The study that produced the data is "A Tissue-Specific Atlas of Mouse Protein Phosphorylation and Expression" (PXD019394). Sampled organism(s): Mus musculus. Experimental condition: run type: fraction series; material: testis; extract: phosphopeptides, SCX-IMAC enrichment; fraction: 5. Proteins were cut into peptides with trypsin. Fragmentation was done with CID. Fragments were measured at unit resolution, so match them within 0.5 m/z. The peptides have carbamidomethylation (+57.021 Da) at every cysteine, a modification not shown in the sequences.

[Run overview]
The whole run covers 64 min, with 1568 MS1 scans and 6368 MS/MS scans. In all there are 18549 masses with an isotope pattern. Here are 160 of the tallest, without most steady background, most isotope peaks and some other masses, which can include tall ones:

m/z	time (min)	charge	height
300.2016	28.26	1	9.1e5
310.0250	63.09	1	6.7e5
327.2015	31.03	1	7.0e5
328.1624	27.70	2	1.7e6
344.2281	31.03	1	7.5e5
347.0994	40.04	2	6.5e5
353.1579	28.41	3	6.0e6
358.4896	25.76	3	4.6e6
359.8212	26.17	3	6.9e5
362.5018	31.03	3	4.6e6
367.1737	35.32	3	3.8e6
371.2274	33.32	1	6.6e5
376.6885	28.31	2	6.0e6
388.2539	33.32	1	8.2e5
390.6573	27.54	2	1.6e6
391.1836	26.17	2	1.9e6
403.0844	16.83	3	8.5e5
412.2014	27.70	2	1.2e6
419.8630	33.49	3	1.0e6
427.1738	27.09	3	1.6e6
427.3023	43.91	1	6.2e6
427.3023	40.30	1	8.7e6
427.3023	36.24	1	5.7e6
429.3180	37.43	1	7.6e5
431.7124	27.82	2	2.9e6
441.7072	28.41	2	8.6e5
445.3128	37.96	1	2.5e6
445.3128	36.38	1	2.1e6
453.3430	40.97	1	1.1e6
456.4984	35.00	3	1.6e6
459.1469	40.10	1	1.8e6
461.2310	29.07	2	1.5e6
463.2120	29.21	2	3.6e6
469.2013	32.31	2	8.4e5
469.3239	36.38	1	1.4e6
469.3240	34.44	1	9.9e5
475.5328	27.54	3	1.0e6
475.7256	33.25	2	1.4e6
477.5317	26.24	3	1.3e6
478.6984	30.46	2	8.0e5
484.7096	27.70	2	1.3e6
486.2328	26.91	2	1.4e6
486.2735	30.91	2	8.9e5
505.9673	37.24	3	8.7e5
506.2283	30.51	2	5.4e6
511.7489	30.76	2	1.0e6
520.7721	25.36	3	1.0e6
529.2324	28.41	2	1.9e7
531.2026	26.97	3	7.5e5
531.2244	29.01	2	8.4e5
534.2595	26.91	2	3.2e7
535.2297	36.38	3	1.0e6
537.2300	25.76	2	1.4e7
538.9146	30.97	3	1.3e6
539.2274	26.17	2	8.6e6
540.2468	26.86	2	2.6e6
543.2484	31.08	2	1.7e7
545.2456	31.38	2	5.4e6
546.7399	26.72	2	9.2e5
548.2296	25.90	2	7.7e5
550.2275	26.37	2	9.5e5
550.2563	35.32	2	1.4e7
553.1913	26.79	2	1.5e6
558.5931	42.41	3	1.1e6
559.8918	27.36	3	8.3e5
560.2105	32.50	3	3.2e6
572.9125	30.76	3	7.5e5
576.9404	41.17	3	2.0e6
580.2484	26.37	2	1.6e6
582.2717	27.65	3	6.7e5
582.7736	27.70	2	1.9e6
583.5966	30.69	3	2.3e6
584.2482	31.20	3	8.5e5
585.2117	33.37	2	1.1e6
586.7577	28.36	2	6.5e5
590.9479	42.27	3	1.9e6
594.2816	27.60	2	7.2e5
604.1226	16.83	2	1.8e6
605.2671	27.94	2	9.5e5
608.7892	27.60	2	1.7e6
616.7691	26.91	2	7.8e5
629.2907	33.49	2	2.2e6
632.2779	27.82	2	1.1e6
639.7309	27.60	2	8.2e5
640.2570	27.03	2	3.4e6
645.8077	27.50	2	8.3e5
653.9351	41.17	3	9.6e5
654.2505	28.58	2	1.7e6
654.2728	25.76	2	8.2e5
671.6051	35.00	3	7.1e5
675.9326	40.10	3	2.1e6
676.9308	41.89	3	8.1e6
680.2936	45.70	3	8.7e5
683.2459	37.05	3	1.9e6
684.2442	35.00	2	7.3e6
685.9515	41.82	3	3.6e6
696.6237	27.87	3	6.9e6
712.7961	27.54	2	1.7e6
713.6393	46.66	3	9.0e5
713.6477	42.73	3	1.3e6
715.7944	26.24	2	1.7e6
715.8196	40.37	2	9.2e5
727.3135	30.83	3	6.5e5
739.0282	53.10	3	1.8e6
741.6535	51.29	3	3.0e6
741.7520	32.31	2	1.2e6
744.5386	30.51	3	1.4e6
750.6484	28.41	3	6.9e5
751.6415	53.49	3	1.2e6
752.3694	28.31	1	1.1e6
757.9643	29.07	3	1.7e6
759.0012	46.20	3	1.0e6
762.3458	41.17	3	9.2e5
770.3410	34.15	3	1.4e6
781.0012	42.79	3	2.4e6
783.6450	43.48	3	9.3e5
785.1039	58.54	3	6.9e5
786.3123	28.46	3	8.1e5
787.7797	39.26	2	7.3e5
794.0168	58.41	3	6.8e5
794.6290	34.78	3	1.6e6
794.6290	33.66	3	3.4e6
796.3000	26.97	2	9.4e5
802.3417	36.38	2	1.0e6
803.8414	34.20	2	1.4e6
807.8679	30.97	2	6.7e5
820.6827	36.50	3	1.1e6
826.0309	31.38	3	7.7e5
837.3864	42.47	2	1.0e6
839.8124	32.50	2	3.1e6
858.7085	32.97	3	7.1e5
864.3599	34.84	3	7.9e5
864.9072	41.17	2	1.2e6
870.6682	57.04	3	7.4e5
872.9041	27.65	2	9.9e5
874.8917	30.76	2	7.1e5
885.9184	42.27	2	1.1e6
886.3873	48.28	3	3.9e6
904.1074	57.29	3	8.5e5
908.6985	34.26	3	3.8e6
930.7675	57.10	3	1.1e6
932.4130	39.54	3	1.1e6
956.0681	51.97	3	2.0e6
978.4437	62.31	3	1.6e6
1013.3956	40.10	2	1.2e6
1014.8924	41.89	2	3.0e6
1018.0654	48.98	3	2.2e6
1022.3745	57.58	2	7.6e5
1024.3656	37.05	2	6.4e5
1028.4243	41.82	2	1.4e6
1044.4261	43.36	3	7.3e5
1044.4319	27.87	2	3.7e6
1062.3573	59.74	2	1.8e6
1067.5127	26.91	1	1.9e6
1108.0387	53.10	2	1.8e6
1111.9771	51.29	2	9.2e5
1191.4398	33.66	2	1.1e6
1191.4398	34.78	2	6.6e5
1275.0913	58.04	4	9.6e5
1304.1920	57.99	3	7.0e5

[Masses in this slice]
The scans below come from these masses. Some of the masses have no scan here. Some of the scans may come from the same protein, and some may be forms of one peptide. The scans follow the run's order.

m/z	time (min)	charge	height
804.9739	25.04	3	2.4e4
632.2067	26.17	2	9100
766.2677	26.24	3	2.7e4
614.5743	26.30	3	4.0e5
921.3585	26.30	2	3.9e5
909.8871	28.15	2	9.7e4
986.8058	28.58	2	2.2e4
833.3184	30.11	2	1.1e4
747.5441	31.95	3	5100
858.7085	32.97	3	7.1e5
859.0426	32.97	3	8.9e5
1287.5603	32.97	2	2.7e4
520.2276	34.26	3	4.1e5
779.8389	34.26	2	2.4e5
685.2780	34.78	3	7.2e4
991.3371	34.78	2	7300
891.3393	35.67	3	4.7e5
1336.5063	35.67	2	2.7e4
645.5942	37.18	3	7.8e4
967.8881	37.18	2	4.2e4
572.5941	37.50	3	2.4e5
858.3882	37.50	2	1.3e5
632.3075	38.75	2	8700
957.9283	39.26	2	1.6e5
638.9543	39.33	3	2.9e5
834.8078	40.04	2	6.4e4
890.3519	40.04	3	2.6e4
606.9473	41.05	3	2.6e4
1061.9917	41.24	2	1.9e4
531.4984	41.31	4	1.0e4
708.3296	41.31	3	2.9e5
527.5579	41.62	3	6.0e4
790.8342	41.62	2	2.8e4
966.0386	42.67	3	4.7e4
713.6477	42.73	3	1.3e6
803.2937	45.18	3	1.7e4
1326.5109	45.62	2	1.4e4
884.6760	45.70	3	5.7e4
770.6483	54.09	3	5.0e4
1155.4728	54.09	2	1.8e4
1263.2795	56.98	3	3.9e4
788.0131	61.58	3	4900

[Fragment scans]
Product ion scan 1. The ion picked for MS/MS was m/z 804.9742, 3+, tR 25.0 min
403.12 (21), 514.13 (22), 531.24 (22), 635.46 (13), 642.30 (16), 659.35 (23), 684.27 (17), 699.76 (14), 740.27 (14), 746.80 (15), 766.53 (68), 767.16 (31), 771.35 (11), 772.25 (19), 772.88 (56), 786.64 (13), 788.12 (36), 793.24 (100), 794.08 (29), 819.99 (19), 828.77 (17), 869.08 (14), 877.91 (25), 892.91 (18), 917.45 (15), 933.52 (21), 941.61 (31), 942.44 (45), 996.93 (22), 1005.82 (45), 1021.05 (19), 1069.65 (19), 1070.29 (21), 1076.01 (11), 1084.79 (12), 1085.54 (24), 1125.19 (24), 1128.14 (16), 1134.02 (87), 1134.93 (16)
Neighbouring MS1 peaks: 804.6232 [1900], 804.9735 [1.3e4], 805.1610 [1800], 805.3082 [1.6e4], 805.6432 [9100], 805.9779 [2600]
Possible peptides:
* SAS[+79.9663]NGSKTDT[+79.9663]EEEEEQQQQK: doubtful
* SAS[+79.9663]NGS[+79.9663]KTDTEEEEEQQQQK: doubtful
* S[+79.9663]ASNGSKTDT[+79.9663]EEEEEQQQQK: doubtful
* SASNGS[+79.9663]KTDT[+79.9663]EEEEEQQQQK: doubtful
The peaks do not settle the modification site.
Fragment annotation, assuming the first: 403.12: y3 | 531.24: y4 | 659.35: y5 | 788.12: y6 | 917.45: y7 | 1128.14: y18 2+ | 877.91: b15 2+ | 941.61: b16 2+ | 1005.82: b17 2+ | 1070.29: b18 2+ | 1134.02: b19 2+ | 514.13: y4-NH3 | 642.30: y5-NH3 | 771.35: y6-NH3 | 635.46: b12-H3PO4 2+ | 699.76: b13-H3PO4 2+ | 828.77: b15-H3PO4 2+ | 892.91: b16-H3PO4 2+ | 996.93: b17-H2O 2+ | 1021.05: b18-H3PO4 2+ | 1084.79: b19-H3PO4 2+ | 684.27: b12 2+ or a7 | 772.25: prec-H3PO4 3+

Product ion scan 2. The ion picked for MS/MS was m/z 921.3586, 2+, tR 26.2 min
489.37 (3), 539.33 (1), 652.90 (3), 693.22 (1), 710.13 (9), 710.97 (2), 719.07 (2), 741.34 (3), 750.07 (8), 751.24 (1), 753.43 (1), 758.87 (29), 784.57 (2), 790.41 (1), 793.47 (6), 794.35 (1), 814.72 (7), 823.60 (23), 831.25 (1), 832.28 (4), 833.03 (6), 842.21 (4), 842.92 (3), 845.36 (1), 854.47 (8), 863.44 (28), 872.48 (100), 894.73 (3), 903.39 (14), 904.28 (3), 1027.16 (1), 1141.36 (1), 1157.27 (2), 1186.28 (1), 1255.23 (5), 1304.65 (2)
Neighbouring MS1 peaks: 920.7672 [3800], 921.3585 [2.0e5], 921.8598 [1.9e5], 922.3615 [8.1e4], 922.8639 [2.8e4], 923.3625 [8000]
Possible peptides:
* SAS[+79.9663]PDYNRTNS[+79.9663]PSSAK: fairly confident
Fragment annotation: 489.37: y5 | 652.90: y11 2+ | 758.87: y13 2+ | 842.21: y14 2+ | 854.47: y8-NH3 | 750.07: y13-H2O 2+ | 793.47: y14-H3PO4 2+ | 1255.23: b11-H3PO4 | 710.13: y13-H3PO4 2+ or y12 2+ | 872.48: prec-H3PO4 2+

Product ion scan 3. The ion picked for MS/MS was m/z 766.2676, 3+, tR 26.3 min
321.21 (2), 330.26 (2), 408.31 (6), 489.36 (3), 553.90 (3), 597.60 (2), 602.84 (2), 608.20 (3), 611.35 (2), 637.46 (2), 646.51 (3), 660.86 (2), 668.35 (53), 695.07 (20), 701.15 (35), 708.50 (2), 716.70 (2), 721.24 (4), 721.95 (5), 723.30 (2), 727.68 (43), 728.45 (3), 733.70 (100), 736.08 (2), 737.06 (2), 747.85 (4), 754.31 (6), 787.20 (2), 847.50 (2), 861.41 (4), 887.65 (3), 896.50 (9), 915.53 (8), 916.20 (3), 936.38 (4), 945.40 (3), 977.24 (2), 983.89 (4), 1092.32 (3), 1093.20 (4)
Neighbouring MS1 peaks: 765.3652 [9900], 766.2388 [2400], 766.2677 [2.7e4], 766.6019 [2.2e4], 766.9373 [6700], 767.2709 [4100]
Possible peptides:
* LRTDNAS[+79.9663]DAS[+79.9663]ES[+79.9663]SDAESSSK: doubtful
* LRT[+79.9663]DNAS[+79.9663]DASES[+79.9663]SDAESSSK: doubtful
* LRT[+79.9663]DNASDAS[+79.9663]ES[+79.9663]SDAESSSK: doubtful
* LRTDNAS[+79.9663]DAS[+79.9663]ESS[+79.9663]DAESSSK: doubtful
The peaks do not settle the modification site.
Fragment annotation, assuming the first: 321.21: y3 | 408.31: y4 | 608.20: y6 | 723.30: y7 | 977.24: y9 | 553.90: y10 2+ | 637.46: y11 2+ | 1092.32: y19 2+ | 660.86: b11 2+ | 945.40: b16 2+ | 695.07: b12-H3PO4 2+ | 896.50: b16-H3PO4 2+ | 733.70: prec-H3PO4 3+

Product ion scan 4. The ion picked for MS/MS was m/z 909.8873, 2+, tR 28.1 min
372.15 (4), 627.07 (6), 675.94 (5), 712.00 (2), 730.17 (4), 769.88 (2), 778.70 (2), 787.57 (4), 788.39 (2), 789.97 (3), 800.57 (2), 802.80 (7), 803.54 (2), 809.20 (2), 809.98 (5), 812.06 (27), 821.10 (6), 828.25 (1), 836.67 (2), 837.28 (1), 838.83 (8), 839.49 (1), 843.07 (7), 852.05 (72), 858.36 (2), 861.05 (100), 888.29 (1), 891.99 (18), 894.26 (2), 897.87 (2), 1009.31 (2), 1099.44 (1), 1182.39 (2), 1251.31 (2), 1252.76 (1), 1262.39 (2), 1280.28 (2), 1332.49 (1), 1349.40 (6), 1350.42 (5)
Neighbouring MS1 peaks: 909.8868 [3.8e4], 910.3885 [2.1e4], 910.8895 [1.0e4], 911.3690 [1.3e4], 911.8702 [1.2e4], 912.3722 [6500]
Possible peptides:
* LS[+79.9663]TSPATRDEAAS[+79.9663]PGAK: leaning
* LSTS[+79.9663]PATRDEAAS[+79.9663]PGAK: doubtful
The peaks do not settle the modification site.
Fragment annotation, assuming the first: 372.15: y4 | 675.94: y13 2+ | 769.88: y15 2+ | 894.26: b8 | 1009.31: b9 | 1332.49: y13-H2O | 1262.39: b12-H2O | 1349.40: b13-H3PO4 | 861.05: prec-H3PO4 2+

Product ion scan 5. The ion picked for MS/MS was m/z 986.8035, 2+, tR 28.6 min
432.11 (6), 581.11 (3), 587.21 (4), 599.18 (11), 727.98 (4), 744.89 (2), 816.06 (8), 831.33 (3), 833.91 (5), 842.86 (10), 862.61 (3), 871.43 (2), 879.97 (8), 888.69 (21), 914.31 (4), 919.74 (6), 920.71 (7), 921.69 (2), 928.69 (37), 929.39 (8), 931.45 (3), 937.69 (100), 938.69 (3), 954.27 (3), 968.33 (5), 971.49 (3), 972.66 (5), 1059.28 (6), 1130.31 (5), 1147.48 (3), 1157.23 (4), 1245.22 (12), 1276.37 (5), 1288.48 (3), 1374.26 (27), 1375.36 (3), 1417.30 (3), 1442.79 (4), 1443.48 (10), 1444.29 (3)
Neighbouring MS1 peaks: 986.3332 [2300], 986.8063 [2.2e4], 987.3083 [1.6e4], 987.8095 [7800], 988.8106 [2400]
Possible peptides: unassigned

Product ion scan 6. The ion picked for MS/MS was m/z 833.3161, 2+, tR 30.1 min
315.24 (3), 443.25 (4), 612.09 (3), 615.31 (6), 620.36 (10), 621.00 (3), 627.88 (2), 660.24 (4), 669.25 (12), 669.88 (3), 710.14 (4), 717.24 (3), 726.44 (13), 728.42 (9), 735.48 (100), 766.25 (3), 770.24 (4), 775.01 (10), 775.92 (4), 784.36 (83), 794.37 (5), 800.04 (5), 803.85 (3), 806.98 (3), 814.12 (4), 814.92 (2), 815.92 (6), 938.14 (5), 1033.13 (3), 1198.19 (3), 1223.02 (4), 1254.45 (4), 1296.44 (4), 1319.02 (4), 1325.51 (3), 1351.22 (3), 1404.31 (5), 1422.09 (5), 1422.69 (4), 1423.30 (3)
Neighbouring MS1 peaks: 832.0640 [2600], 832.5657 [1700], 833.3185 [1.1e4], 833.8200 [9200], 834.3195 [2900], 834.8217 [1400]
Possible peptides:
* TET[+79.9663]S[+79.9663]EDDLGDKAPK: fairly confident
* T[+79.9663]ETS[+79.9663]EDDLGDKAPK: doubtful
The peaks do not settle the modification site.
Fragment annotation, assuming the first: 315.24: y3 | 443.25: y4 | 615.31: y6 | 728.42: y7 | 1254.45: y11 | 938.14: b7 | 669.25: y12-H3PO4 2+ | 1404.31: b12-H2O | 784.36: prec-H3PO4 2+

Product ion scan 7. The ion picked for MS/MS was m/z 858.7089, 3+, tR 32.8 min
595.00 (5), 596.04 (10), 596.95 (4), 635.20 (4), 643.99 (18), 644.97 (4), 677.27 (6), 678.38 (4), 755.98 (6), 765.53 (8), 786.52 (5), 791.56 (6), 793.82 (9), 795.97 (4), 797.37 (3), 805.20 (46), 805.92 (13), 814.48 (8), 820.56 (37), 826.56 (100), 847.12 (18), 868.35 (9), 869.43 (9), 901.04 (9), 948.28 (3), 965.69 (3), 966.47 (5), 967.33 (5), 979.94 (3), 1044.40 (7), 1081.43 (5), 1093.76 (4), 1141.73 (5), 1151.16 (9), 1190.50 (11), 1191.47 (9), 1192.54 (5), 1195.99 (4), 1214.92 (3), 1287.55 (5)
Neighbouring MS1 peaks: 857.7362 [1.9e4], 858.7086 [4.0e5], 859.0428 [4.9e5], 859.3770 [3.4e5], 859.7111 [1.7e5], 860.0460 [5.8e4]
Possible peptides:
* IATQS[+79.9663]QRTPPGS[+79.9663]PSSELSAEDQK: tentative
* IAT[+79.9663]QSQRTPPGS[+79.9663]PSSELSAEDQK: doubtful
* IATQSQRT[+79.9663]PPGS[+79.9663]PSSELSAEDQK: doubtful
The peaks do not settle the modification site.
Fragment annotation, assuming the first: 677.27: y6 | 1190.50: y11 | 596.04: y11 2+ | 805.20: y15 2+ | 966.47: b8 | 755.98: y15-H3PO4 2+ | 868.35: b8-H3PO4 | 643.99: b12-H3PO4 2+ | 1191.47: y11 isotope

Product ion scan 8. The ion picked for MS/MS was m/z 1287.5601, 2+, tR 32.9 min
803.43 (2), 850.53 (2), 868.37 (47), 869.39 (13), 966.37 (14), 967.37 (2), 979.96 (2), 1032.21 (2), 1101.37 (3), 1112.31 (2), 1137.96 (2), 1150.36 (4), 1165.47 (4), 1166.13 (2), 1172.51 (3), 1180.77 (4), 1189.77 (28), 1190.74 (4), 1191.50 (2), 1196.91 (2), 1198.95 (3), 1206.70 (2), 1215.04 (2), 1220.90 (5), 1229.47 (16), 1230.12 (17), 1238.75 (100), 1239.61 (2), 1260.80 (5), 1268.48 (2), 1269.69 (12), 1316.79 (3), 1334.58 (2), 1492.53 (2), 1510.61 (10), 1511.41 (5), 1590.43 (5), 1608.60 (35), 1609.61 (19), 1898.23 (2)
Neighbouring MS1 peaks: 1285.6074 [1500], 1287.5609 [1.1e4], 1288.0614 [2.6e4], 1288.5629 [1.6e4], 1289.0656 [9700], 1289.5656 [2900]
Possible peptides:
* IATQSQRT[+79.9663]PPGS[+79.9663]PSSELSAEDQK: doubtful
* IATQS[+79.9663]QRTPPGS[+79.9663]PSSELSAEDQK: doubtful
* IATQSQRT[+79.9663]PPGSPSS[+79.9663]ELSAEDQK: doubtful
* IATQSQRT[+79.9663]PPGSPSSELS[+79.9663]AEDQK: doubtful
The peaks do not settle the modification site.
Fragment annotation, assuming the first: 1608.60: y15 | 966.37: b8 | 1150.36: b21 2+ | 1172.51: y11-H2O | 1510.61: y15-H3PO4 | 1590.43: y15-H2O | 868.37: b8-H3PO4 | 1101.37: b21-H3PO4 2+ | 1165.47: b22-H3PO4 2+ | 1238.75: prec-H3PO4 2+ | 869.39: b8-H3PO4 isotope | 967.37: b8 isotope | 1511.41: y15-H3PO4 isotope | 1609.61: y15 isotope

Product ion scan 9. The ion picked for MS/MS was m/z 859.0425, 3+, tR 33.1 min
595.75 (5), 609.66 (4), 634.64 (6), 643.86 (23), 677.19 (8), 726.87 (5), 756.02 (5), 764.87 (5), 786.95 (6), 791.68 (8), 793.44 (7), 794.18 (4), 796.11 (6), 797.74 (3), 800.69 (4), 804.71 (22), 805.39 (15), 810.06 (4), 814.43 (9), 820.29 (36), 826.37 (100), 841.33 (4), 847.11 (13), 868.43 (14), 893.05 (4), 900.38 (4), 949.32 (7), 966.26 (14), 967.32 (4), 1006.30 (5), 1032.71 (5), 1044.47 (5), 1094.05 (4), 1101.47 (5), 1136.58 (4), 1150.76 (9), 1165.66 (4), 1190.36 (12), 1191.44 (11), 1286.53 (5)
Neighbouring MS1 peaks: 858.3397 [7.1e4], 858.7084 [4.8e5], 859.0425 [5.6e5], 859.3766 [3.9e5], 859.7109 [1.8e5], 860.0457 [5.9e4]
Possible peptides:
* IATQS[+79.9663]QRTPPGS[+79.9663]PSSELSAEDQK via the M+1 peak: tentative
* IAT[+79.9663]QSQRTPPGS[+79.9663]PSSELSAEDQK via the M+1 peak: doubtful
* IATQSQRT[+79.9663]PPGS[+79.9663]PSSELSAEDQK via the M+1 peak: doubtful
The peaks do not settle the modification site.
Fragment annotation, assuming the first: 677.19: y6 | 1006.30: y9 | 1190.36: y11 | 595.75: y11 2+ | 804.71: y15 2+ | 966.26: b8 | 1150.76: b21 2+ | 868.43: b8-H3PO4 | 1286.53: b12-H3PO4 | 643.86: b12-H3PO4 2+ | 900.38: b17-H3PO4 2+ | 1101.47: b21-H3PO4 2+ | 1165.66: b22-H3PO4 2+ | 847.11: b7-H2O or y16-NH3 2+ | 826.37: prec-H3PO4 3+ | 967.32: b8 isotope | 1191.44: y11 isotope

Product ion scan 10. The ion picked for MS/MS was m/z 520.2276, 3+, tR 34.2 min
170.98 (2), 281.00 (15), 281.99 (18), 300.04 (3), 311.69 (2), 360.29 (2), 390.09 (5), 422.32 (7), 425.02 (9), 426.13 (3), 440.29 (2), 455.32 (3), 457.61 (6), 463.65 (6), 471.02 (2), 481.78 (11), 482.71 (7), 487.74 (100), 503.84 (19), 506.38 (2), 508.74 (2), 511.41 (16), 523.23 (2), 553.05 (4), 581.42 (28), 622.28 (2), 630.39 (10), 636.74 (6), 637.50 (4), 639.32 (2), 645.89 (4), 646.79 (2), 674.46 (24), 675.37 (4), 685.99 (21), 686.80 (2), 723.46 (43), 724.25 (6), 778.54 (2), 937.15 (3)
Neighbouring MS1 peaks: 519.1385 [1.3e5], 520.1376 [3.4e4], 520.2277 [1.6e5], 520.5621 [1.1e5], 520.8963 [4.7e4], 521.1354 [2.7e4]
Possible peptides:
* IGEGT[+79.9663]Y[+79.9663]GVVYKGR: confident
Fragment annotation: 360.29: y3 | 622.28: y5 | 311.69: y5 2+ | 778.54: y7 | 511.41: y8 2+ | 630.39: y10 2+ | 463.65: y11 3+ | 723.46: y12 2+ | 170.98: b2 | 300.04: b3 | 937.15: b8 | 553.05: y9-H3PO4 2+ | 581.42: y10-H3PO4 2+ | 645.89: y11-H3PO4 2+ | 685.99: y11-H2O 2+ | 674.46: y12-H3PO4 2+ | 281.99: b3-H2O | 440.29: b5-H3PO4 | 487.74: prec-H3PO4 3+

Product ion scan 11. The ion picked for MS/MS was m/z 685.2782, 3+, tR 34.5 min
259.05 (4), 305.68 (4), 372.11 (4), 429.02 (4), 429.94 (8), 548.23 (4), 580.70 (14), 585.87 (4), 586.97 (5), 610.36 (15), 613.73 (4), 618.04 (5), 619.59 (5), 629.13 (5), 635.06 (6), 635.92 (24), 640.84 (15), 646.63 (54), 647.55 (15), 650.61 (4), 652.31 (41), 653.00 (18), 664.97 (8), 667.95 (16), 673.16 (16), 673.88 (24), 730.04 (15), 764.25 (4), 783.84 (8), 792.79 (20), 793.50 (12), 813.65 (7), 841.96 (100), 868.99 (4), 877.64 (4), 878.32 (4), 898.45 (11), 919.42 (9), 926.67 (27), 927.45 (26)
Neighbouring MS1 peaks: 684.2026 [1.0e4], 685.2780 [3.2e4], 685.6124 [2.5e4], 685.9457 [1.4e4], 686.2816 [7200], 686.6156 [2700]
Possible peptides:
* NSGLGS[+79.9663]PSHLCSS[+79.9663]PPGPSR: tentative
* NSGLGS[+79.9663]PSHLCS[+79.9663]SPPGPSR: doubtful
* NSGLGS[+79.9663]PS[+79.9663]HLCSSPPGPSR: doubtful
The peaks do not settle the modification site.
Fragment annotation, assuming the first: 610.36: y6 | 305.68: y6 2+ | 730.04: y13 2+ | 813.65: y14 2+ | 841.96: y15 2+ | 898.45: y16 2+ | 259.05: b3 | 372.11: b4 | 429.02: b5 | 764.25: y14-H3PO4 2+ | 792.79: y15-H3PO4 2+ | 673.88: b13-H3PO4 2+ | 652.31: prec-H3PO4 3+

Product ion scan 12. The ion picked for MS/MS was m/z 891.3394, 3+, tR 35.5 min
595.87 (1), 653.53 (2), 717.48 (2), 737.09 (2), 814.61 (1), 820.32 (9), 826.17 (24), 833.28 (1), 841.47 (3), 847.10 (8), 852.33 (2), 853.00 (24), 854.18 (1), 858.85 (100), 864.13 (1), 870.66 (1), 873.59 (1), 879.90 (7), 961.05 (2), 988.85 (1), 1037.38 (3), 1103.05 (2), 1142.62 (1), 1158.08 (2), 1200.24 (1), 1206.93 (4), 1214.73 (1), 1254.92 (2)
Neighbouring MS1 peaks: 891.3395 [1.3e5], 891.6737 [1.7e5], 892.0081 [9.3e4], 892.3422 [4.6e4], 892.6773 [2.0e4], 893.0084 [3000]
Possible peptides:
* [-17.0265]-QNGSNDS[+79.9663]DRYS[+79.9663]DNDEDSKIELK: tentative
* [-17.0265]-QNGSNDSDRY[+79.9663]S[+79.9663]DNDEDSKIELK: doubtful
* [-17.0265]-QNGS[+79.9663]NDSDRYS[+79.9663]DNDEDSKIELK: doubtful
* [-17.0265]-QNGSNDS[+79.9663]DRY[+79.9663]SDNDEDSKIELK: doubtful
The peaks do not settle the modification site.
Fragment annotation, assuming the first: 717.48: y6 | 653.53: y11 2+ | 1206.93: b20 2+ | 1103.05: y18-H3PO4 2+ | 847.10: b14-H2O 2+ | 853.00: a8 | 858.85: prec-H3PO4 3+

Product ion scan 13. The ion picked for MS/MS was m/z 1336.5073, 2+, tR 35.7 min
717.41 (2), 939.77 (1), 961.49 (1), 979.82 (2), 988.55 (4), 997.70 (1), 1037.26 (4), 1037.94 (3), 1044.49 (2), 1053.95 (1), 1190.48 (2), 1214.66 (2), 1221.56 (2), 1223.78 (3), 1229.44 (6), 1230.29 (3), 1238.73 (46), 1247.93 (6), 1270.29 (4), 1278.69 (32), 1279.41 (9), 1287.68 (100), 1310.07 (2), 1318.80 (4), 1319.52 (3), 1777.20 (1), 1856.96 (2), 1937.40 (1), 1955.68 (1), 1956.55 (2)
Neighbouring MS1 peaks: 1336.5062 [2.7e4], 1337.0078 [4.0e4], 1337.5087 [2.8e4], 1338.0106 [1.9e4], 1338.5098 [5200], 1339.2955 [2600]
Possible peptides:
* [-17.0265]-QNGSNDS[+79.9663]DRYS[+79.9663]DNDEDSKIELK: doubtful
* [-17.0265]-QNGSNDSDRY[+79.9663]S[+79.9663]DNDEDSKIELK: doubtful
* [-17.0265]-QNGS[+79.9663]NDSDRYS[+79.9663]DNDEDSKIELK: doubtful
* [-17.0265]-QNGS[+79.9663]NDS[+79.9663]DRYSDNDEDSKIELK: doubtful
The peaks do not settle the modification site.
Fragment annotation, assuming the first: 717.41: y6 | 961.49: y8 | 1190.48: y10 | 1223.78: y20 2+ | 1037.26: b9 | 988.55: y16-H3PO4 2+ | 1287.68: prec-H3PO4 2+

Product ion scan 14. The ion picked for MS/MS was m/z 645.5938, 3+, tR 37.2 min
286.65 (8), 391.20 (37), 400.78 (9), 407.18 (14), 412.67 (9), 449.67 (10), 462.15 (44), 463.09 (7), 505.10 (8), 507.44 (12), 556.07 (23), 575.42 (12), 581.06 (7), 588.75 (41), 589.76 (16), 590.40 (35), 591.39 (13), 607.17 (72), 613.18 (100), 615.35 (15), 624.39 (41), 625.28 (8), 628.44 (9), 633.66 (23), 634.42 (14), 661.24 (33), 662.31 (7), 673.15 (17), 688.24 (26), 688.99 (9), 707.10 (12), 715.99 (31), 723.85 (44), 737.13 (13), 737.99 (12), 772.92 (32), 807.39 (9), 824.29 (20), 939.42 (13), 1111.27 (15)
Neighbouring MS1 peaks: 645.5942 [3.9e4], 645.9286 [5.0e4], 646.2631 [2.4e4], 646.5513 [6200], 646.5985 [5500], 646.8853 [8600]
Possible peptides:
* S[+79.9663]HSLPNS[+79.9663]LDYAQASER: leaning
* SHS[+79.9663]LPNS[+79.9663]LDYAQASER: doubtful
* S[+79.9663]HS[+79.9663]LPNSLDYAQASER: doubtful
The peaks do not settle the modification site.
Fragment annotation, assuming the first: 391.20: y3 | 462.15: y4 | 590.40: y5 | 661.24: y6 | 824.29: y7 | 412.67: y7 2+ | 939.42: y8 | 715.99: y12 2+ | 505.10: b4 | 1111.27: b9 | 556.07: b9 2+ | 673.15: b11 2+ | 737.13: b12 2+ | 407.18: b4-H3PO4 | 449.67: b8-H3PO4 2+ | 507.44: b9-H3PO4 2+ | 588.75: b10-H3PO4 2+ | 624.39: b11-H3PO4 2+ | 723.85: b13-H3PO4 2+ | 688.24: b12-H3PO4 2+ or a6 | 613.18: prec-H3PO4 3+ | 463.09: y4 isotope | 591.39: y5 isotope | 662.31: y6 isotope

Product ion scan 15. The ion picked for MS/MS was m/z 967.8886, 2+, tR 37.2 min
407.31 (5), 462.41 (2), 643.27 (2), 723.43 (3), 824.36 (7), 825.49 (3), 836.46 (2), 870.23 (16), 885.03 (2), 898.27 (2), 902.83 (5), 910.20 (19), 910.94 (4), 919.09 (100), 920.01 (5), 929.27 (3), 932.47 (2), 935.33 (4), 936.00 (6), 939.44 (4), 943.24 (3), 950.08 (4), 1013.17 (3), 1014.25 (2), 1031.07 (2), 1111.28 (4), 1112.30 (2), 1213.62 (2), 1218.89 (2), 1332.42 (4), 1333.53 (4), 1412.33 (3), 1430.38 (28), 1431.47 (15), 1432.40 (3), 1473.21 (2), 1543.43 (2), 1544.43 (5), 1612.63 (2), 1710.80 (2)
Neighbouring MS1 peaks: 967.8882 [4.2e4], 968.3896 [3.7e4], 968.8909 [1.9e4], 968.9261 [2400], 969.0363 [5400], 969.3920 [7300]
Possible peptides:
* SHS[+79.9663]LPNS[+79.9663]LDYAQASER: leaning
* S[+79.9663]HSLPNS[+79.9663]LDYAQASER: doubtful
The peaks do not settle the modification site.
Fragment annotation, assuming the first: 824.36: y7 | 939.44: y8 | 1430.38: y12 | 1543.43: y13 | 1710.80: y14 | 1111.28: b9 | 1544.43: b13 | 643.27: y6-H2O | 1332.42: y12-H3PO4 | 723.43: y13-H3PO4 2+ | 1612.63: y14-H3PO4 | 407.31: b4-H3PO4 | 898.27: b8-H3PO4 | 1013.17: b9-H3PO4 | 919.09: prec-H3PO4 2+ | 825.49: y7 isotope | 1014.25: b9-H3PO4 isotope | 1112.30: b9 isotope | 1431.47: y12 isotope

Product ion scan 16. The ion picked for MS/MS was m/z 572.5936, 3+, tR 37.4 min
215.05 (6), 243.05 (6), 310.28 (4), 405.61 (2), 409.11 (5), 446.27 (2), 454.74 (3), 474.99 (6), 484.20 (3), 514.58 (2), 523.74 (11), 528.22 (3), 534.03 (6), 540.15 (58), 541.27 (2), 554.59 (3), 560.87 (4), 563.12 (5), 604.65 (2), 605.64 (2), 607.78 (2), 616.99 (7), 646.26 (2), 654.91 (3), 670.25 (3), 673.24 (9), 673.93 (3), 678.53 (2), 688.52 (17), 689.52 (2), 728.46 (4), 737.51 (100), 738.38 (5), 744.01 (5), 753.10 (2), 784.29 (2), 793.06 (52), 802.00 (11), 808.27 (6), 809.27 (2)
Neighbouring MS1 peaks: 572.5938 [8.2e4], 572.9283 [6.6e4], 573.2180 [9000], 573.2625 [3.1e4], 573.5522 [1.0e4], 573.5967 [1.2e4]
Possible peptides:
* IEKIGEGT[+79.9663]Y[+79.9663]GVVYK: confident
Fragment annotation: 409.11: y3 | 808.27: y6 | 523.74: y8 2+ | 673.24: y11 2+ | 737.51: y12 2+ | 802.00: y13 2+ | 243.05: b2 | 484.20: b4 | 670.25: b6 | 454.74: b8 2+ | 604.65: b10 2+ | 688.52: y12-H3PO4 2+ | 405.61: b8-H3PO4 2+ | 654.91: b12-H3PO4 2+ | 215.05: a2 | 540.15: prec-H3PO4 3+ | 809.27: y6 isotope

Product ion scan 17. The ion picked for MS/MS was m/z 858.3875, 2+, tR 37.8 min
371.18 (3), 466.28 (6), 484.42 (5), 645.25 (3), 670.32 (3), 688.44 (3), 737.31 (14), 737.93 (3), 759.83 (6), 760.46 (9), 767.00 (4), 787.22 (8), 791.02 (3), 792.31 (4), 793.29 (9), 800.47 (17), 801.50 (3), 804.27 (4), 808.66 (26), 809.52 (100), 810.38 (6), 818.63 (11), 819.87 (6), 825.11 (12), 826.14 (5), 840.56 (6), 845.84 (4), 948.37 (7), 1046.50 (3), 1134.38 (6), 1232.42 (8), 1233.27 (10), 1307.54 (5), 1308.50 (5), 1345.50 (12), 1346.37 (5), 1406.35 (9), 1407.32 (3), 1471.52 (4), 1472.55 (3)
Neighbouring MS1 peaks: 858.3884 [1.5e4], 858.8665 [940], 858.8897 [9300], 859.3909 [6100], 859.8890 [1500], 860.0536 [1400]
The same neutral mass as scan 16, in a different charge state and at about the same time. The peaks in common include scan 16's b4, b6 and y12 2+.
Possible peptides:
* IEKIGEGT[+79.9663]Y[+79.9663]GVVYK: fairly confident
* IEKIGEGT[+79.9663]YGVVY[+79.9663]K: doubtful
The peaks do not settle the modification site.
Fragment annotation, assuming the first: 1046.50: y8 | 1232.42: y10 | 1345.50: y11 | 737.31: y12 2+ | 371.18: b3 | 484.42: b4 | 670.32: b6 | 1307.54: b11 | 1406.35: b12 | 948.37: y8-H3PO4 | 688.44: y12-H3PO4 2+ | 466.28: b4-H2O | 1471.52: b13-H3PO4 | 793.29: y13-H2O 2+ or y13-NH3 2+ | 809.52: prec-H3PO4 2+ | 1346.37: y11 isotope | 1407.32: b12 isotope | 1472.55: b13-H3PO4 isotope

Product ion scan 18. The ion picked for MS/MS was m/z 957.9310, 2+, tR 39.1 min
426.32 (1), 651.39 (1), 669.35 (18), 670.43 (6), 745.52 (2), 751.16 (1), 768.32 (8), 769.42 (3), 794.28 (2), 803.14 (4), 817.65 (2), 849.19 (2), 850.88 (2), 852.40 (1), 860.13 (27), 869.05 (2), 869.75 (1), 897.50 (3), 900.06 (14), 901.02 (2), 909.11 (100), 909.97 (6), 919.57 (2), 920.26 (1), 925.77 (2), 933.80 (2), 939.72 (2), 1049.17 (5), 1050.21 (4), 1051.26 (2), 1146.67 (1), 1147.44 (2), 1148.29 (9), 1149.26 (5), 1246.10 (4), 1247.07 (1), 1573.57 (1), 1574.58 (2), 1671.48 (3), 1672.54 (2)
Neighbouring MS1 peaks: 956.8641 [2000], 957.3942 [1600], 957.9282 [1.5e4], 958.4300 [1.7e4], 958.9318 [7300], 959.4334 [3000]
Possible peptides:
* LVDS[+79.9663]DGS[+79.9663]LAEVPKEAPK: confident
Fragment annotation: 669.35: y6 | 768.32: y7 | 897.50: y8 | 1671.48: b15 | 745.52: y14-H3PO4 2+ | 803.14: y15-H3PO4 2+ | 849.19: b8-H3PO4 | 920.26: b9-H3PO4 | 1049.17: b10-H3PO4 | 1148.29: b11-H3PO4 | 1573.57: b15-H3PO4 | 909.11: prec-H3PO4 2+ | 670.43: y6 isotope | 769.42: y7 isotope | 1149.26: b11-H3PO4 isotope | 1574.58: b15-H3PO4 isotope | 1672.54: b15 isotope

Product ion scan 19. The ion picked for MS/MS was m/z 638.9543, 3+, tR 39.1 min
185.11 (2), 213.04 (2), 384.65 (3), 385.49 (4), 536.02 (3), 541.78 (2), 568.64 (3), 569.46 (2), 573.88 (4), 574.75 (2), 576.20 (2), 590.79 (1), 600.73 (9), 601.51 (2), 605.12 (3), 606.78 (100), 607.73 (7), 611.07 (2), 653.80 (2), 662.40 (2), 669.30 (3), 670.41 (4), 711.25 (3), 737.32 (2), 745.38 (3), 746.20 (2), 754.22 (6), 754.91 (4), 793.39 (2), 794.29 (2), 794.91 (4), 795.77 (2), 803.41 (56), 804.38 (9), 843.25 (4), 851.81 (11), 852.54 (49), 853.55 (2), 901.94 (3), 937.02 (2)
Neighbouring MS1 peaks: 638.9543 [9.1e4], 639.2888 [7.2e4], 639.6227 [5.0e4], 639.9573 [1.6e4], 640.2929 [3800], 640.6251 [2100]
Possible peptides:
* LVDS[+79.9663]DGS[+79.9663]LAEVPKEAPK: confident
Fragment annotation: 669.30: y6 | 851.81: y15 2+ | 213.04: b2 | 745.38: y14-H3PO4 2+ | 606.78: prec-H3PO4 3+

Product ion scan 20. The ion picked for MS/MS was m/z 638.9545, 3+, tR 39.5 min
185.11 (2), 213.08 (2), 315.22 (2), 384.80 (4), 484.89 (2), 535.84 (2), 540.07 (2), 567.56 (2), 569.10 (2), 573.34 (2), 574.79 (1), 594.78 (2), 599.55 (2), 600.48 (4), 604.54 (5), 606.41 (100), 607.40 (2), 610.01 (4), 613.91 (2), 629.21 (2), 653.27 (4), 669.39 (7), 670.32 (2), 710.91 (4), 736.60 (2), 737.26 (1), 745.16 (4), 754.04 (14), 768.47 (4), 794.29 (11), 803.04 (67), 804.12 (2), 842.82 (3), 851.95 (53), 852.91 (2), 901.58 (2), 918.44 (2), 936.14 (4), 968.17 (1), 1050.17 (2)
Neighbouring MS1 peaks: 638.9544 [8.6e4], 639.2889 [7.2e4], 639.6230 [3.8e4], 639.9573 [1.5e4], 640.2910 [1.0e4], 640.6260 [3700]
Possible peptides:
* LVDS[+79.9663]DGS[+79.9663]LAEVPKEAPK: confident
Fragment annotation: 315.22: y3 | 669.39: y6 | 768.47: y7 | 384.80: y7 2+ | 653.27: y12 2+ | 710.91: y13 2+ | 794.29: y14 2+ | 851.95: y15 2+ | 901.58: y16 2+ | 736.60: b13 2+ | 604.54: y12-H3PO4 2+ | 803.04: y15-H3PO4 2+ | 842.82: y15-H2O 2+ | 185.11: a2 | 606.41: prec-H3PO4 3+ | 670.32: y6 isotope

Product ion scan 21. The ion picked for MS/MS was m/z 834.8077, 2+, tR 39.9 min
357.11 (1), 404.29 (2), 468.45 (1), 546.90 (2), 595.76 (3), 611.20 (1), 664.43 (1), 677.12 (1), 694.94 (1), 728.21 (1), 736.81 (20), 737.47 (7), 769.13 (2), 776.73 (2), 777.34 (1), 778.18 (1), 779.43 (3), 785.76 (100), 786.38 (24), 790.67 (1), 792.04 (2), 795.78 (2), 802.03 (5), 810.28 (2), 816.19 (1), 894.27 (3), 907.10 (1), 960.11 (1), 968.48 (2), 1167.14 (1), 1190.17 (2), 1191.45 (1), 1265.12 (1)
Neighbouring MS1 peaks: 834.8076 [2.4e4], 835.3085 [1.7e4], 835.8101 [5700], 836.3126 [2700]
Possible peptides:
* [-17.0265]-QAS[+79.9663]ES[+79.9663]EDDFIKEK: confident
Fragment annotation: 404.29: y3 | 664.43: y5 | 779.43: y6 | 595.76: y9 2+ | 677.12: b6-H3PO4 | 785.76: prec-H3PO4 2+

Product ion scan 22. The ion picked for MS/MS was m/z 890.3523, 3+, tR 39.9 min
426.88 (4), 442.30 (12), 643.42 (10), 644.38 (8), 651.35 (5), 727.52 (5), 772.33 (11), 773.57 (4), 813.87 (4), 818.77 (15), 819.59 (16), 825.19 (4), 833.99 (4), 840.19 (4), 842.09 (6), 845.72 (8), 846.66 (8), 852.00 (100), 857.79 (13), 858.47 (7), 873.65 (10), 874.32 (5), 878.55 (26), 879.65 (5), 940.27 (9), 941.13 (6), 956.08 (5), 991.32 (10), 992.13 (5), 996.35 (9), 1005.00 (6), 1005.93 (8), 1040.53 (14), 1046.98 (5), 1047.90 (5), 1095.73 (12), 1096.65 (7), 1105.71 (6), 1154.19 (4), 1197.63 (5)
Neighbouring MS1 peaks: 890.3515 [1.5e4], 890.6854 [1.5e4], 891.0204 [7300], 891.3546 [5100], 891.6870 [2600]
Possible peptides:
* QFSVQAEDERES[+79.9663]TDDES[+79.9663]NPLGR: doubtful
* QFSVQAEDERES[+79.9663]T[+79.9663]DDESNPLGR: doubtful
* QFSVQAEDEREST[+79.9663]DDES[+79.9663]NPLGR: doubtful
The peaks do not settle the modification site.
Fragment annotation, assuming the first: 442.30: y4 | 426.88: y7 2+ | 818.77: y13 2+ | 940.27: y15 2+ | 1005.00: y16 2+ | 1040.53: y17 2+ | 1197.63: y20 2+ | 852.00: b14 2+ | 833.99: y14-H3PO4 2+ | 956.08: y16-H3PO4 2+ | 991.32: y17-H3PO4 2+ | 643.42: b6-H2O | 772.33: b7-H2O | 651.35: b11-H2O 2+ | 996.35: y16-NH3 2+ or y16-H2O 2+ | 1095.73: y18-H2O 2+ or y18-NH3 2+ | 857.79: prec-H3PO4 3+

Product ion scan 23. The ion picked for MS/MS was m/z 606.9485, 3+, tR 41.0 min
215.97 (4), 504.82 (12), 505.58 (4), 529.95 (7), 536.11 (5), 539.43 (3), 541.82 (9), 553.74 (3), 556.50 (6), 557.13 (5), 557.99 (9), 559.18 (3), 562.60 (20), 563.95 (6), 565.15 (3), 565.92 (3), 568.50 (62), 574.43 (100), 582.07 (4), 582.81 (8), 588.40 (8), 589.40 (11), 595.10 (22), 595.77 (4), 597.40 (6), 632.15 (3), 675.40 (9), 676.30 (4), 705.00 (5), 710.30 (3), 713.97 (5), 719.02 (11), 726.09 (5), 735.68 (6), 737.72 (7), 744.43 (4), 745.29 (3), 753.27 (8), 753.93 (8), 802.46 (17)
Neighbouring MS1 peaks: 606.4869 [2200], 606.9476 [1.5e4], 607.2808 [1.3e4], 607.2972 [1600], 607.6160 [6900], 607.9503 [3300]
Possible peptides:
* TNS[+79.9663]SSSS[+79.9663]PVVLKEVPK: tentative
* TNSS[+79.9663]SSS[+79.9663]PVVLKEVPK: doubtful
The peaks do not settle the modification site.
Fragment annotation, assuming the first: 588.40: y10 2+ | 675.40: y12 2+ | 719.02: y13 2+ | 802.46: y14 2+ | 215.97: b2 | 557.13: b5 | 553.74: b10 2+ | 539.43: y10-H3PO4 2+ | 582.81: y11-H3PO4 2+ | 504.82: y9 2+ or b10-H3PO4 2+ | 574.43: prec-H3PO4 3+

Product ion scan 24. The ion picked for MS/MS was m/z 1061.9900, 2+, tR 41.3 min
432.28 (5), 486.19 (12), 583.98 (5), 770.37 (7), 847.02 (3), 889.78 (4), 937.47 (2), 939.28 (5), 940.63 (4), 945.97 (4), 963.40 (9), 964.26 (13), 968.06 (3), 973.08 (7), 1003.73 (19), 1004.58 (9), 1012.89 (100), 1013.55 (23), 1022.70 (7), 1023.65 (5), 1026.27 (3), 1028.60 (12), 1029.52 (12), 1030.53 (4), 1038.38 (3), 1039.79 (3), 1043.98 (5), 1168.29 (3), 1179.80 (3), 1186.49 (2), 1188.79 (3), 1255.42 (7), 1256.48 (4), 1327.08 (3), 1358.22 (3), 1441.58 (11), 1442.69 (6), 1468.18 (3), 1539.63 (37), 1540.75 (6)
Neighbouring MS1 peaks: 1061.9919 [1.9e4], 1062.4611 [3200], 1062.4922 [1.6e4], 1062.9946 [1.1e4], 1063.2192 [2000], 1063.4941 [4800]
Possible peptides:
* MDRT[+79.9663]PPPPTLS[+79.9663]PAAVTVGR: fairly confident
Fragment annotation: 432.28: y4 | 770.37: y8 | 937.47: y9 | 1539.63: y15 | 583.98: b4 | 1186.49: b10 | 1441.58: y15-H3PO4 | 486.19: b4-H3PO4 | 1255.42: b11-H3PO4 | 1012.89: prec-H3PO4 2+ | 1256.48: b11-H3PO4 isotope | 1540.75: y15 isotope

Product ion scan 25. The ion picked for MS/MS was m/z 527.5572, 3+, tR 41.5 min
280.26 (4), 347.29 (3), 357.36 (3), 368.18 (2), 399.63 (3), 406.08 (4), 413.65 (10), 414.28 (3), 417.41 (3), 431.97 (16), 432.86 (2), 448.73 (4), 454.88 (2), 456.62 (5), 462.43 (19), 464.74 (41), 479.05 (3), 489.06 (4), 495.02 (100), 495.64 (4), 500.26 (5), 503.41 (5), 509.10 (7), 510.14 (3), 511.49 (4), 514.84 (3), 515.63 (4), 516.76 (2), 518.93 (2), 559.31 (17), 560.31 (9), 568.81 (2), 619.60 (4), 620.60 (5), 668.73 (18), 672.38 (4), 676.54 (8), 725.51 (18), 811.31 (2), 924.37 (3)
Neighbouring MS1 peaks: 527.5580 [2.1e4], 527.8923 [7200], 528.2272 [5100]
Possible peptides:
* MLRT[+79.9663]CS[+79.9663]LPDLSK: confident
Fragment annotation: 347.29: y3 | 462.43: y4 | 559.31: y5 | 672.38: y6 | 500.26: y8 2+ | 725.51: y11 2+ | 413.65: y10-H3PO4 3+ | 676.54: y11-H3PO4 2+ | 811.31: b6-H3PO4 | 406.08: b6-H3PO4 2+ | 924.37: b7-H3PO4 | 568.81: b9-H3PO4 2+ | 668.73: y10 2+ or b11-H3PO4 2+ | 495.02: prec-H3PO4 3+

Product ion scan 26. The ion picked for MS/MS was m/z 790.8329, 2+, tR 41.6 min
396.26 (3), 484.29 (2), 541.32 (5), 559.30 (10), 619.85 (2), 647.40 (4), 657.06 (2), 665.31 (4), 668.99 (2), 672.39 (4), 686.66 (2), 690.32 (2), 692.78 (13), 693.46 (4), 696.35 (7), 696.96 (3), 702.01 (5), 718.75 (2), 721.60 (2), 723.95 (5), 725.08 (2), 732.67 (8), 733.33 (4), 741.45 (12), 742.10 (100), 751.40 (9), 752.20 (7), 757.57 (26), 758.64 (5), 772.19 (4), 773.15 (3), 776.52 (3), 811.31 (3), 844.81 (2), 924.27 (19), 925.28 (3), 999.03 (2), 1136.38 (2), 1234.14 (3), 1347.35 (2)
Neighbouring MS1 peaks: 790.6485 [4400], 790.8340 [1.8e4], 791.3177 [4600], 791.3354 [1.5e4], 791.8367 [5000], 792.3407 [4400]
Possible peptides:
* MLRT[+79.9663]CS[+79.9663]LPDLSK: confident
Fragment annotation: 559.30: y5 | 672.39: y6 | 541.32: y5-H2O | 741.45: y7-H3PO4 | 484.29: b4-H3PO4 | 811.31: b6-H3PO4 | 924.27: b7-H3PO4 | 1136.38: b9-H3PO4 | 742.10: prec-H3PO4 2+ | 925.28: b7-H3PO4 isotope

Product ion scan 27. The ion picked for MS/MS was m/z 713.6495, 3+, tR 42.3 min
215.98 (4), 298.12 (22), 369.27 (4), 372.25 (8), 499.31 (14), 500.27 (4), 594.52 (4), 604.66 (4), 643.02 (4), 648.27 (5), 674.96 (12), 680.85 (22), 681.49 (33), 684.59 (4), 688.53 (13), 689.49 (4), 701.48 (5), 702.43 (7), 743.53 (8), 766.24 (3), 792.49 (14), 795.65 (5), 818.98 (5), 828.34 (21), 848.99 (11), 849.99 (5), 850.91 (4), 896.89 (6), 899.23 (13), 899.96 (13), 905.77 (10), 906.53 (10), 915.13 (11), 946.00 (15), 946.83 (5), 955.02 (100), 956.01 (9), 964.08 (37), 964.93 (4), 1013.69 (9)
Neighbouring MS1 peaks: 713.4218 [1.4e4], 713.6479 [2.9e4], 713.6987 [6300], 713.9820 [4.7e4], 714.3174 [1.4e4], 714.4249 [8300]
Possible peptides:
* IVETINS[+79.9663]DS[+79.9663]DSEFGIPKK: tentative
* IVETINS[+79.9663]DSDS[+79.9663]EFGIPKK: doubtful
* IVETINSDS[+79.9663]DS[+79.9663]EFGIPKK: doubtful
The peaks do not settle the modification site.
Fragment annotation, assuming the first: 372.25: y3 | 792.49: y13 2+ | 848.99: y14 2+ | 899.23: y15 2+ | 964.08: y16 2+ | 1013.69: y17 2+ | 743.53: y13-H3PO4 2+ | 915.13: y16-H3PO4 2+ | 955.02: y16-H2O 2+ | 818.98: b14-H2O 2+

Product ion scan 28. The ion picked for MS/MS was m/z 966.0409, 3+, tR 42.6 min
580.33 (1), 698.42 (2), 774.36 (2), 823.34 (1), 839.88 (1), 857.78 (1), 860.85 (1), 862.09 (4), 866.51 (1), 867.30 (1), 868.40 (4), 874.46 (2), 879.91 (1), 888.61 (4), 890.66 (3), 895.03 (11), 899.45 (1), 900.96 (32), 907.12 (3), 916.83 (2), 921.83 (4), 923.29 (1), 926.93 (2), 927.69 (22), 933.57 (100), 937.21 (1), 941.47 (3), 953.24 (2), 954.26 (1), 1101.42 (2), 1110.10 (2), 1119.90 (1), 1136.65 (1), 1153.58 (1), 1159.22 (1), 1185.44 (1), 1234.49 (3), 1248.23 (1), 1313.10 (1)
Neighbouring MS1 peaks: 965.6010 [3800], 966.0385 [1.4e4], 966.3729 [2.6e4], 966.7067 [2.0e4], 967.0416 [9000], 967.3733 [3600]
Possible peptides:
* AEIDS[+79.9663]HSFGEKNS[+79.9663]TLS[+79.9663]EEDYIER: doubtful
* AEIDS[+79.9663]HSFGEKNS[+79.9663]T[+79.9663]LSEEDYIER: doubtful
* AEIDS[+79.9663]HS[+79.9663]FGEKNS[+79.9663]TLSEEDYIER: doubtful
* AEIDSHS[+79.9663]FGEKNS[+79.9663]TLS[+79.9663]EEDYIER: doubtful
The peaks do not settle the modification site.
Fragment annotation, assuming the first: 953.24: y7 | 1234.49: y19 2+ | 927.69: y14-H2O 2+ | 933.57: prec-H3PO4 3+ | 954.26: y7 isotope

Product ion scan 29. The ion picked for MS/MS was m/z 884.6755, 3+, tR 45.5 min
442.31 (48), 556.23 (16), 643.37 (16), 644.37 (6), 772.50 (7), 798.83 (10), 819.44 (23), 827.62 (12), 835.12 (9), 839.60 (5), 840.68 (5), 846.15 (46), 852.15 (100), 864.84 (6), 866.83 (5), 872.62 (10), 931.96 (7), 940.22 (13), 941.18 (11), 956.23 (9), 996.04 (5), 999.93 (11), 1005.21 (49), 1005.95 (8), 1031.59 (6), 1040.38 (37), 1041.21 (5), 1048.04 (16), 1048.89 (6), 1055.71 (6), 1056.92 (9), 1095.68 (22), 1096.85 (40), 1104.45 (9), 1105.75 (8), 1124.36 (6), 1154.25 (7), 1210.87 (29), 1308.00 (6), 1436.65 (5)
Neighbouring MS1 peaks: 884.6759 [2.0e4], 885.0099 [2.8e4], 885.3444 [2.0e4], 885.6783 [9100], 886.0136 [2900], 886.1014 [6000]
Possible peptides:
* [-17.0265]-QFSVQAEDERES[+79.9663]T[+79.9663]DDESNPLGR: fairly confident
Fragment annotation: 442.31: y4 | 643.37: y6 | 772.50: y7 | 940.22: y15 2+ | 1040.38: y17 2+ | 1104.45: y18 2+ | 798.83: y20 3+ | 1210.87: b20 2+ | 996.04: y16-H2O 2+ | 1031.59: y17-H2O 2+ | 1055.71: y18-H3PO4 2+ | 1095.68: y18-H2O 2+ | 999.93: b17-H3PO4 2+ | 1056.92: b18-H3PO4 2+ | 1096.85: b18-H2O 2+ | 556.23: y5 or b5-NH3 | 956.23: b16-H3PO4 2+ or y16-H3PO4 2+ | 1005.21: y16 2+ or b16 2+ | 852.15: prec-H3PO4 3+

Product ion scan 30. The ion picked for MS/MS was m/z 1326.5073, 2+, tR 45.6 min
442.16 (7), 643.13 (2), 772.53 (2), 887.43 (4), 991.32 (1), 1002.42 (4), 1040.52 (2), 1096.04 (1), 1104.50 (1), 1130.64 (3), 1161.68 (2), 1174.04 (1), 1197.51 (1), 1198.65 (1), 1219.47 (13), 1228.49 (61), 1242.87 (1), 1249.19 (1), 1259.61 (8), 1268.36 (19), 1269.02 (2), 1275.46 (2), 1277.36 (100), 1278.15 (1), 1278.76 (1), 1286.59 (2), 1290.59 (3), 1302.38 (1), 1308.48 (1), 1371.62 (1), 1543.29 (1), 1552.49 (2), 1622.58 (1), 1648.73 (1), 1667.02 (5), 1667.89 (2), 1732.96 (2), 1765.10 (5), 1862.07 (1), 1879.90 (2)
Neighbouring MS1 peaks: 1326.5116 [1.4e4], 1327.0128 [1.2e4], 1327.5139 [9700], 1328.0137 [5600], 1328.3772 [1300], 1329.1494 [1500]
Possible peptides:
* [-17.0265]-QFSVQAEDERES[+79.9663]T[+79.9663]DDESNPLGR: confident
Fragment annotation: 442.16: y4 | 887.43: y8 | 1002.42: y9 | 1371.62: b12-H3PO4 | 1552.49: b13-H3PO4 | 1277.36: prec-H3PO4 2+

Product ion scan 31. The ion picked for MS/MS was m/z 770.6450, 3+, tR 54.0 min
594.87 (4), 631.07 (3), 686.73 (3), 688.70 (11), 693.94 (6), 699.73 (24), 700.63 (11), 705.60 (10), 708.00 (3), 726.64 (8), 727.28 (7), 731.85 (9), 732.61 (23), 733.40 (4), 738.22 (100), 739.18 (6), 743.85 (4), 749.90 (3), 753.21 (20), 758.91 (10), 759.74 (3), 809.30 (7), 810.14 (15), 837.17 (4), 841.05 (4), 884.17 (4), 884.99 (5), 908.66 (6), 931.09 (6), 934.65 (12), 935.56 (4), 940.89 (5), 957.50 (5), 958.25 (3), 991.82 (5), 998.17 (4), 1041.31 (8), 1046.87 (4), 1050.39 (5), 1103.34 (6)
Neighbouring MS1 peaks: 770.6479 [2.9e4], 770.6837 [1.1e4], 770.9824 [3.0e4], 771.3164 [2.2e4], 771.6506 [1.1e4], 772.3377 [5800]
Possible peptides:
* NDS[+79.9663]S[+79.9663]ELEDLSELEDLKDAK: fairly confident
Fragment annotation: 631.07: y11 2+ | 753.21: y13 2+ | 957.50: y16 2+ | 1041.31: y17 2+ | 1050.39: b8 | 1046.87: b17 2+ | 908.66: y16-H3PO4 2+ | 837.17: b7-H3PO4 | 998.17: b17-H3PO4 2+ | 738.22: prec-H3PO4 3+

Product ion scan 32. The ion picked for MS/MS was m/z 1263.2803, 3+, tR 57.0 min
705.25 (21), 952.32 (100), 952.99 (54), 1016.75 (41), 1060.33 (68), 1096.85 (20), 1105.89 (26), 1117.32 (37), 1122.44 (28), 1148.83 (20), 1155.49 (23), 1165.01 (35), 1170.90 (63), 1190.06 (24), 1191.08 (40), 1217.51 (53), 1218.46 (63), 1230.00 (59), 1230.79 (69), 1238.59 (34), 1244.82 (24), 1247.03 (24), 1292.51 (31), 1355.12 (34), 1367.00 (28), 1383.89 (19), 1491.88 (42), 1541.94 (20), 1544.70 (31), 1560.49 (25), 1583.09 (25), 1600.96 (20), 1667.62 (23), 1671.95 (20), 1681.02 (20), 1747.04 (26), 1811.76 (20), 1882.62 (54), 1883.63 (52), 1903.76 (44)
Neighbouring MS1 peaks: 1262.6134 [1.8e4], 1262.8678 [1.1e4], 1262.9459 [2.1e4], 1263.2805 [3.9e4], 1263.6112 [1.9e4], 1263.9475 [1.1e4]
Possible peptides:
* VGS[+79.9663]PMDEKVVGLDFLSQPSVETTATGQQVTNLETK via the M+2 peak: fairly confident
Fragment annotation: 705.25: y6 | 1060.33: y9 | 1117.32: y10 | 1218.46: y11 | 1903.76: y18 | 952.32: y18 2+ | 1016.75: y19 2+ | 1560.49: y29 2+ | 1122.44: b10 | 1292.51: b12 | 1667.62: b15 | 1882.62: b17 | 1583.09: b30-NH3 2+ or b30-H2O 2+ | 1811.76: b34-NH3 2+ or b34-H2O 2+ | 1230.00: prec-H3PO4 3+ | 1883.63: b17 isotope

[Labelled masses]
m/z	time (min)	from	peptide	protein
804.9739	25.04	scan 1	SAS[+79.9663]NGSKTDT[+79.9663]EEEEEQQQQK (only a guess)	Tcf20, if the peptide is right
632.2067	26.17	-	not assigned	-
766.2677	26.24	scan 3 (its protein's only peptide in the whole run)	LRTDNAS[+79.9663]DAS[+79.9663]ES[+79.9663]SDAESSSK (only a guess)	Jmjd1c, if the peptide is right (rests on one peptide)
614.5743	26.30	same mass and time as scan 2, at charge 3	SAS[+79.9663]PDYNRTNS[+79.9663]PSSAK	Trip12
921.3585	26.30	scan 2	SAS[+79.9663]PDYNRTNS[+79.9663]PSSAK	Trip12
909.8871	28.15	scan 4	LS[+79.9663]TSPATRDEAAS[+79.9663]PGAK (site uncertain)	Tcf20
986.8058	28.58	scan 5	not assigned	-
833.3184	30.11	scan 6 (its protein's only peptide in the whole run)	TET[+79.9663]S[+79.9663]EDDLGDKAPK (site uncertain)	Reep2 (rests on one peptide)
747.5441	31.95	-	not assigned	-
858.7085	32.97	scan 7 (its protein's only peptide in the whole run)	IATQS[+79.9663]QRTPPGS[+79.9663]PSSELSAEDQK (site uncertain)	Spice1 (rests on one peptide)
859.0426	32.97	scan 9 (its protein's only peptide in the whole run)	IATQS[+79.9663]QRTPPGS[+79.9663]PSSELSAEDQK via the M+1 peak (site uncertain)	Spice1 (rests on one peptide)
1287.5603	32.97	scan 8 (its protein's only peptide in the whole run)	IATQSQRT[+79.9663]PPGS[+79.9663]PSSELSAEDQK (only a guess)	Spice1, if the peptide is right (rests on one peptide)
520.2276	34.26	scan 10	IGEGT[+79.9663]Y[+79.9663]GVVYKGR	Cdk1
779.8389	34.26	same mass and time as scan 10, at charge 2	IGEGT[+79.9663]Y[+79.9663]GVVYKGR	Cdk1
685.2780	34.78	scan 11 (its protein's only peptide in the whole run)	NSGLGS[+79.9663]PSHLCSS[+79.9663]PPGPSR (uncertain)	Unk, if the peptide is right (rests on one peptide)
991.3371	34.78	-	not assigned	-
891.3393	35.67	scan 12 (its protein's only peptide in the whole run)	[-17.0265]-QNGSNDS[+79.9663]DRYS[+79.9663]DNDEDSKIELK (site uncertain)	Tmpo (rests on one peptide)
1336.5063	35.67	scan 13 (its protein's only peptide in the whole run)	[-17.0265]-QNGSNDS[+79.9663]DRYS[+79.9663]DNDEDSKIELK (only a guess)	Tmpo, if the peptide is right (rests on one peptide)
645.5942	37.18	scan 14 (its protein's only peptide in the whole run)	S[+79.9663]HSLPNS[+79.9663]LDYAQASER (site uncertain)	Rmdn3 (rests on one peptide)
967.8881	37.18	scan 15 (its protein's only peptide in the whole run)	SHS[+79.9663]LPNS[+79.9663]LDYAQASER (site uncertain)	Rmdn3 (rests on one peptide)
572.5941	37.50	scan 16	IEKIGEGT[+79.9663]Y[+79.9663]GVVYK	Cdk1
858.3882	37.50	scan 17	IEKIGEGT[+79.9663]Y[+79.9663]GVVYK (site uncertain)	Cdk1
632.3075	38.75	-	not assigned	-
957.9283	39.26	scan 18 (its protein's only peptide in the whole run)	LVDS[+79.9663]DGS[+79.9663]LAEVPKEAPK	Steap3 (rests on one peptide)
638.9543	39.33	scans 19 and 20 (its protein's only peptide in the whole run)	LVDS[+79.9663]DGS[+79.9663]LAEVPKEAPK	Steap3 (rests on one peptide)
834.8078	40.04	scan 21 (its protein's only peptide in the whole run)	[-17.0265]-QAS[+79.9663]ES[+79.9663]EDDFIKEK	Ubn1 (rests on one peptide)
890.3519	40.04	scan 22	QFSVQAEDERES[+79.9663]TDDES[+79.9663]NPLGR (site uncertain)	Trip12
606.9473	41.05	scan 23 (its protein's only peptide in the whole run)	TNS[+79.9663]SSSS[+79.9663]PVVLKEVPK (site uncertain)	Emsy (rests on one peptide)
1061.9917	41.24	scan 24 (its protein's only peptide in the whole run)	MDRT[+79.9663]PPPPTLS[+79.9663]PAAVTVGR	Phc3 (rests on one peptide)
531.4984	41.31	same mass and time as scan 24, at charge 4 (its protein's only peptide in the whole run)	MDRT[+79.9663]PPPPTLS[+79.9663]PAAVTVGR	Phc3 (rests on one peptide)
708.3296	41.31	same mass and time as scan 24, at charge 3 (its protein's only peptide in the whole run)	MDRT[+79.9663]PPPPTLS[+79.9663]PAAVTVGR	Phc3 (rests on one peptide)
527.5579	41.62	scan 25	MLRT[+79.9663]CS[+79.9663]LPDLSK	Nek1
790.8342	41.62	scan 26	MLRT[+79.9663]CS[+79.9663]LPDLSK	Nek1
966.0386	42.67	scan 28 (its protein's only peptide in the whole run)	AEIDS[+79.9663]HSFGEKNS[+79.9663]TLS[+79.9663]EEDYIER (only a guess)	Bnip3, if the peptide is right (rests on one peptide)
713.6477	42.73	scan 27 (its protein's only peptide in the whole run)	IVETINS[+79.9663]DS[+79.9663]DSEFGIPKK (site uncertain)	Top2b (rests on one peptide)
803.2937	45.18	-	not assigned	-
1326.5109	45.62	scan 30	[-17.0265]-QFSVQAEDERES[+79.9663]T[+79.9663]DDESNPLGR	Trip12
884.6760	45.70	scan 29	[-17.0265]-QFSVQAEDERES[+79.9663]T[+79.9663]DDESNPLGR	Trip12
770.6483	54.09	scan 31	NDS[+79.9663]S[+79.9663]ELEDLSELEDLKDAK	Smarcad1
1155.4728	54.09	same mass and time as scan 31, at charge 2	NDS[+79.9663]S[+79.9663]ELEDLSELEDLKDAK	Smarcad1
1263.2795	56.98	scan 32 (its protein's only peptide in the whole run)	VGS[+79.9663]PMDEKVVGLDFLSQPSVETTATGQQVTNLETK via the M+2 peak	Uncharacterized protein CXorf49 homolog (Q9D454) (rests on one peptide)
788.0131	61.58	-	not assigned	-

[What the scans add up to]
- Scans 2, 22, 29 and 30: 2 peptides of E3 ubiquitin-protein ligase TRIP12 (Trip12, G5E870). These scans cover residues 75-90 and 1398-1419 of its 2025 residues.
- Scans 10, 16 and 17: 2 peptides of Cyclin-dependent kinase 1 (Cdk1, P11440). These scans cover residues 7-22 of its 297 residues.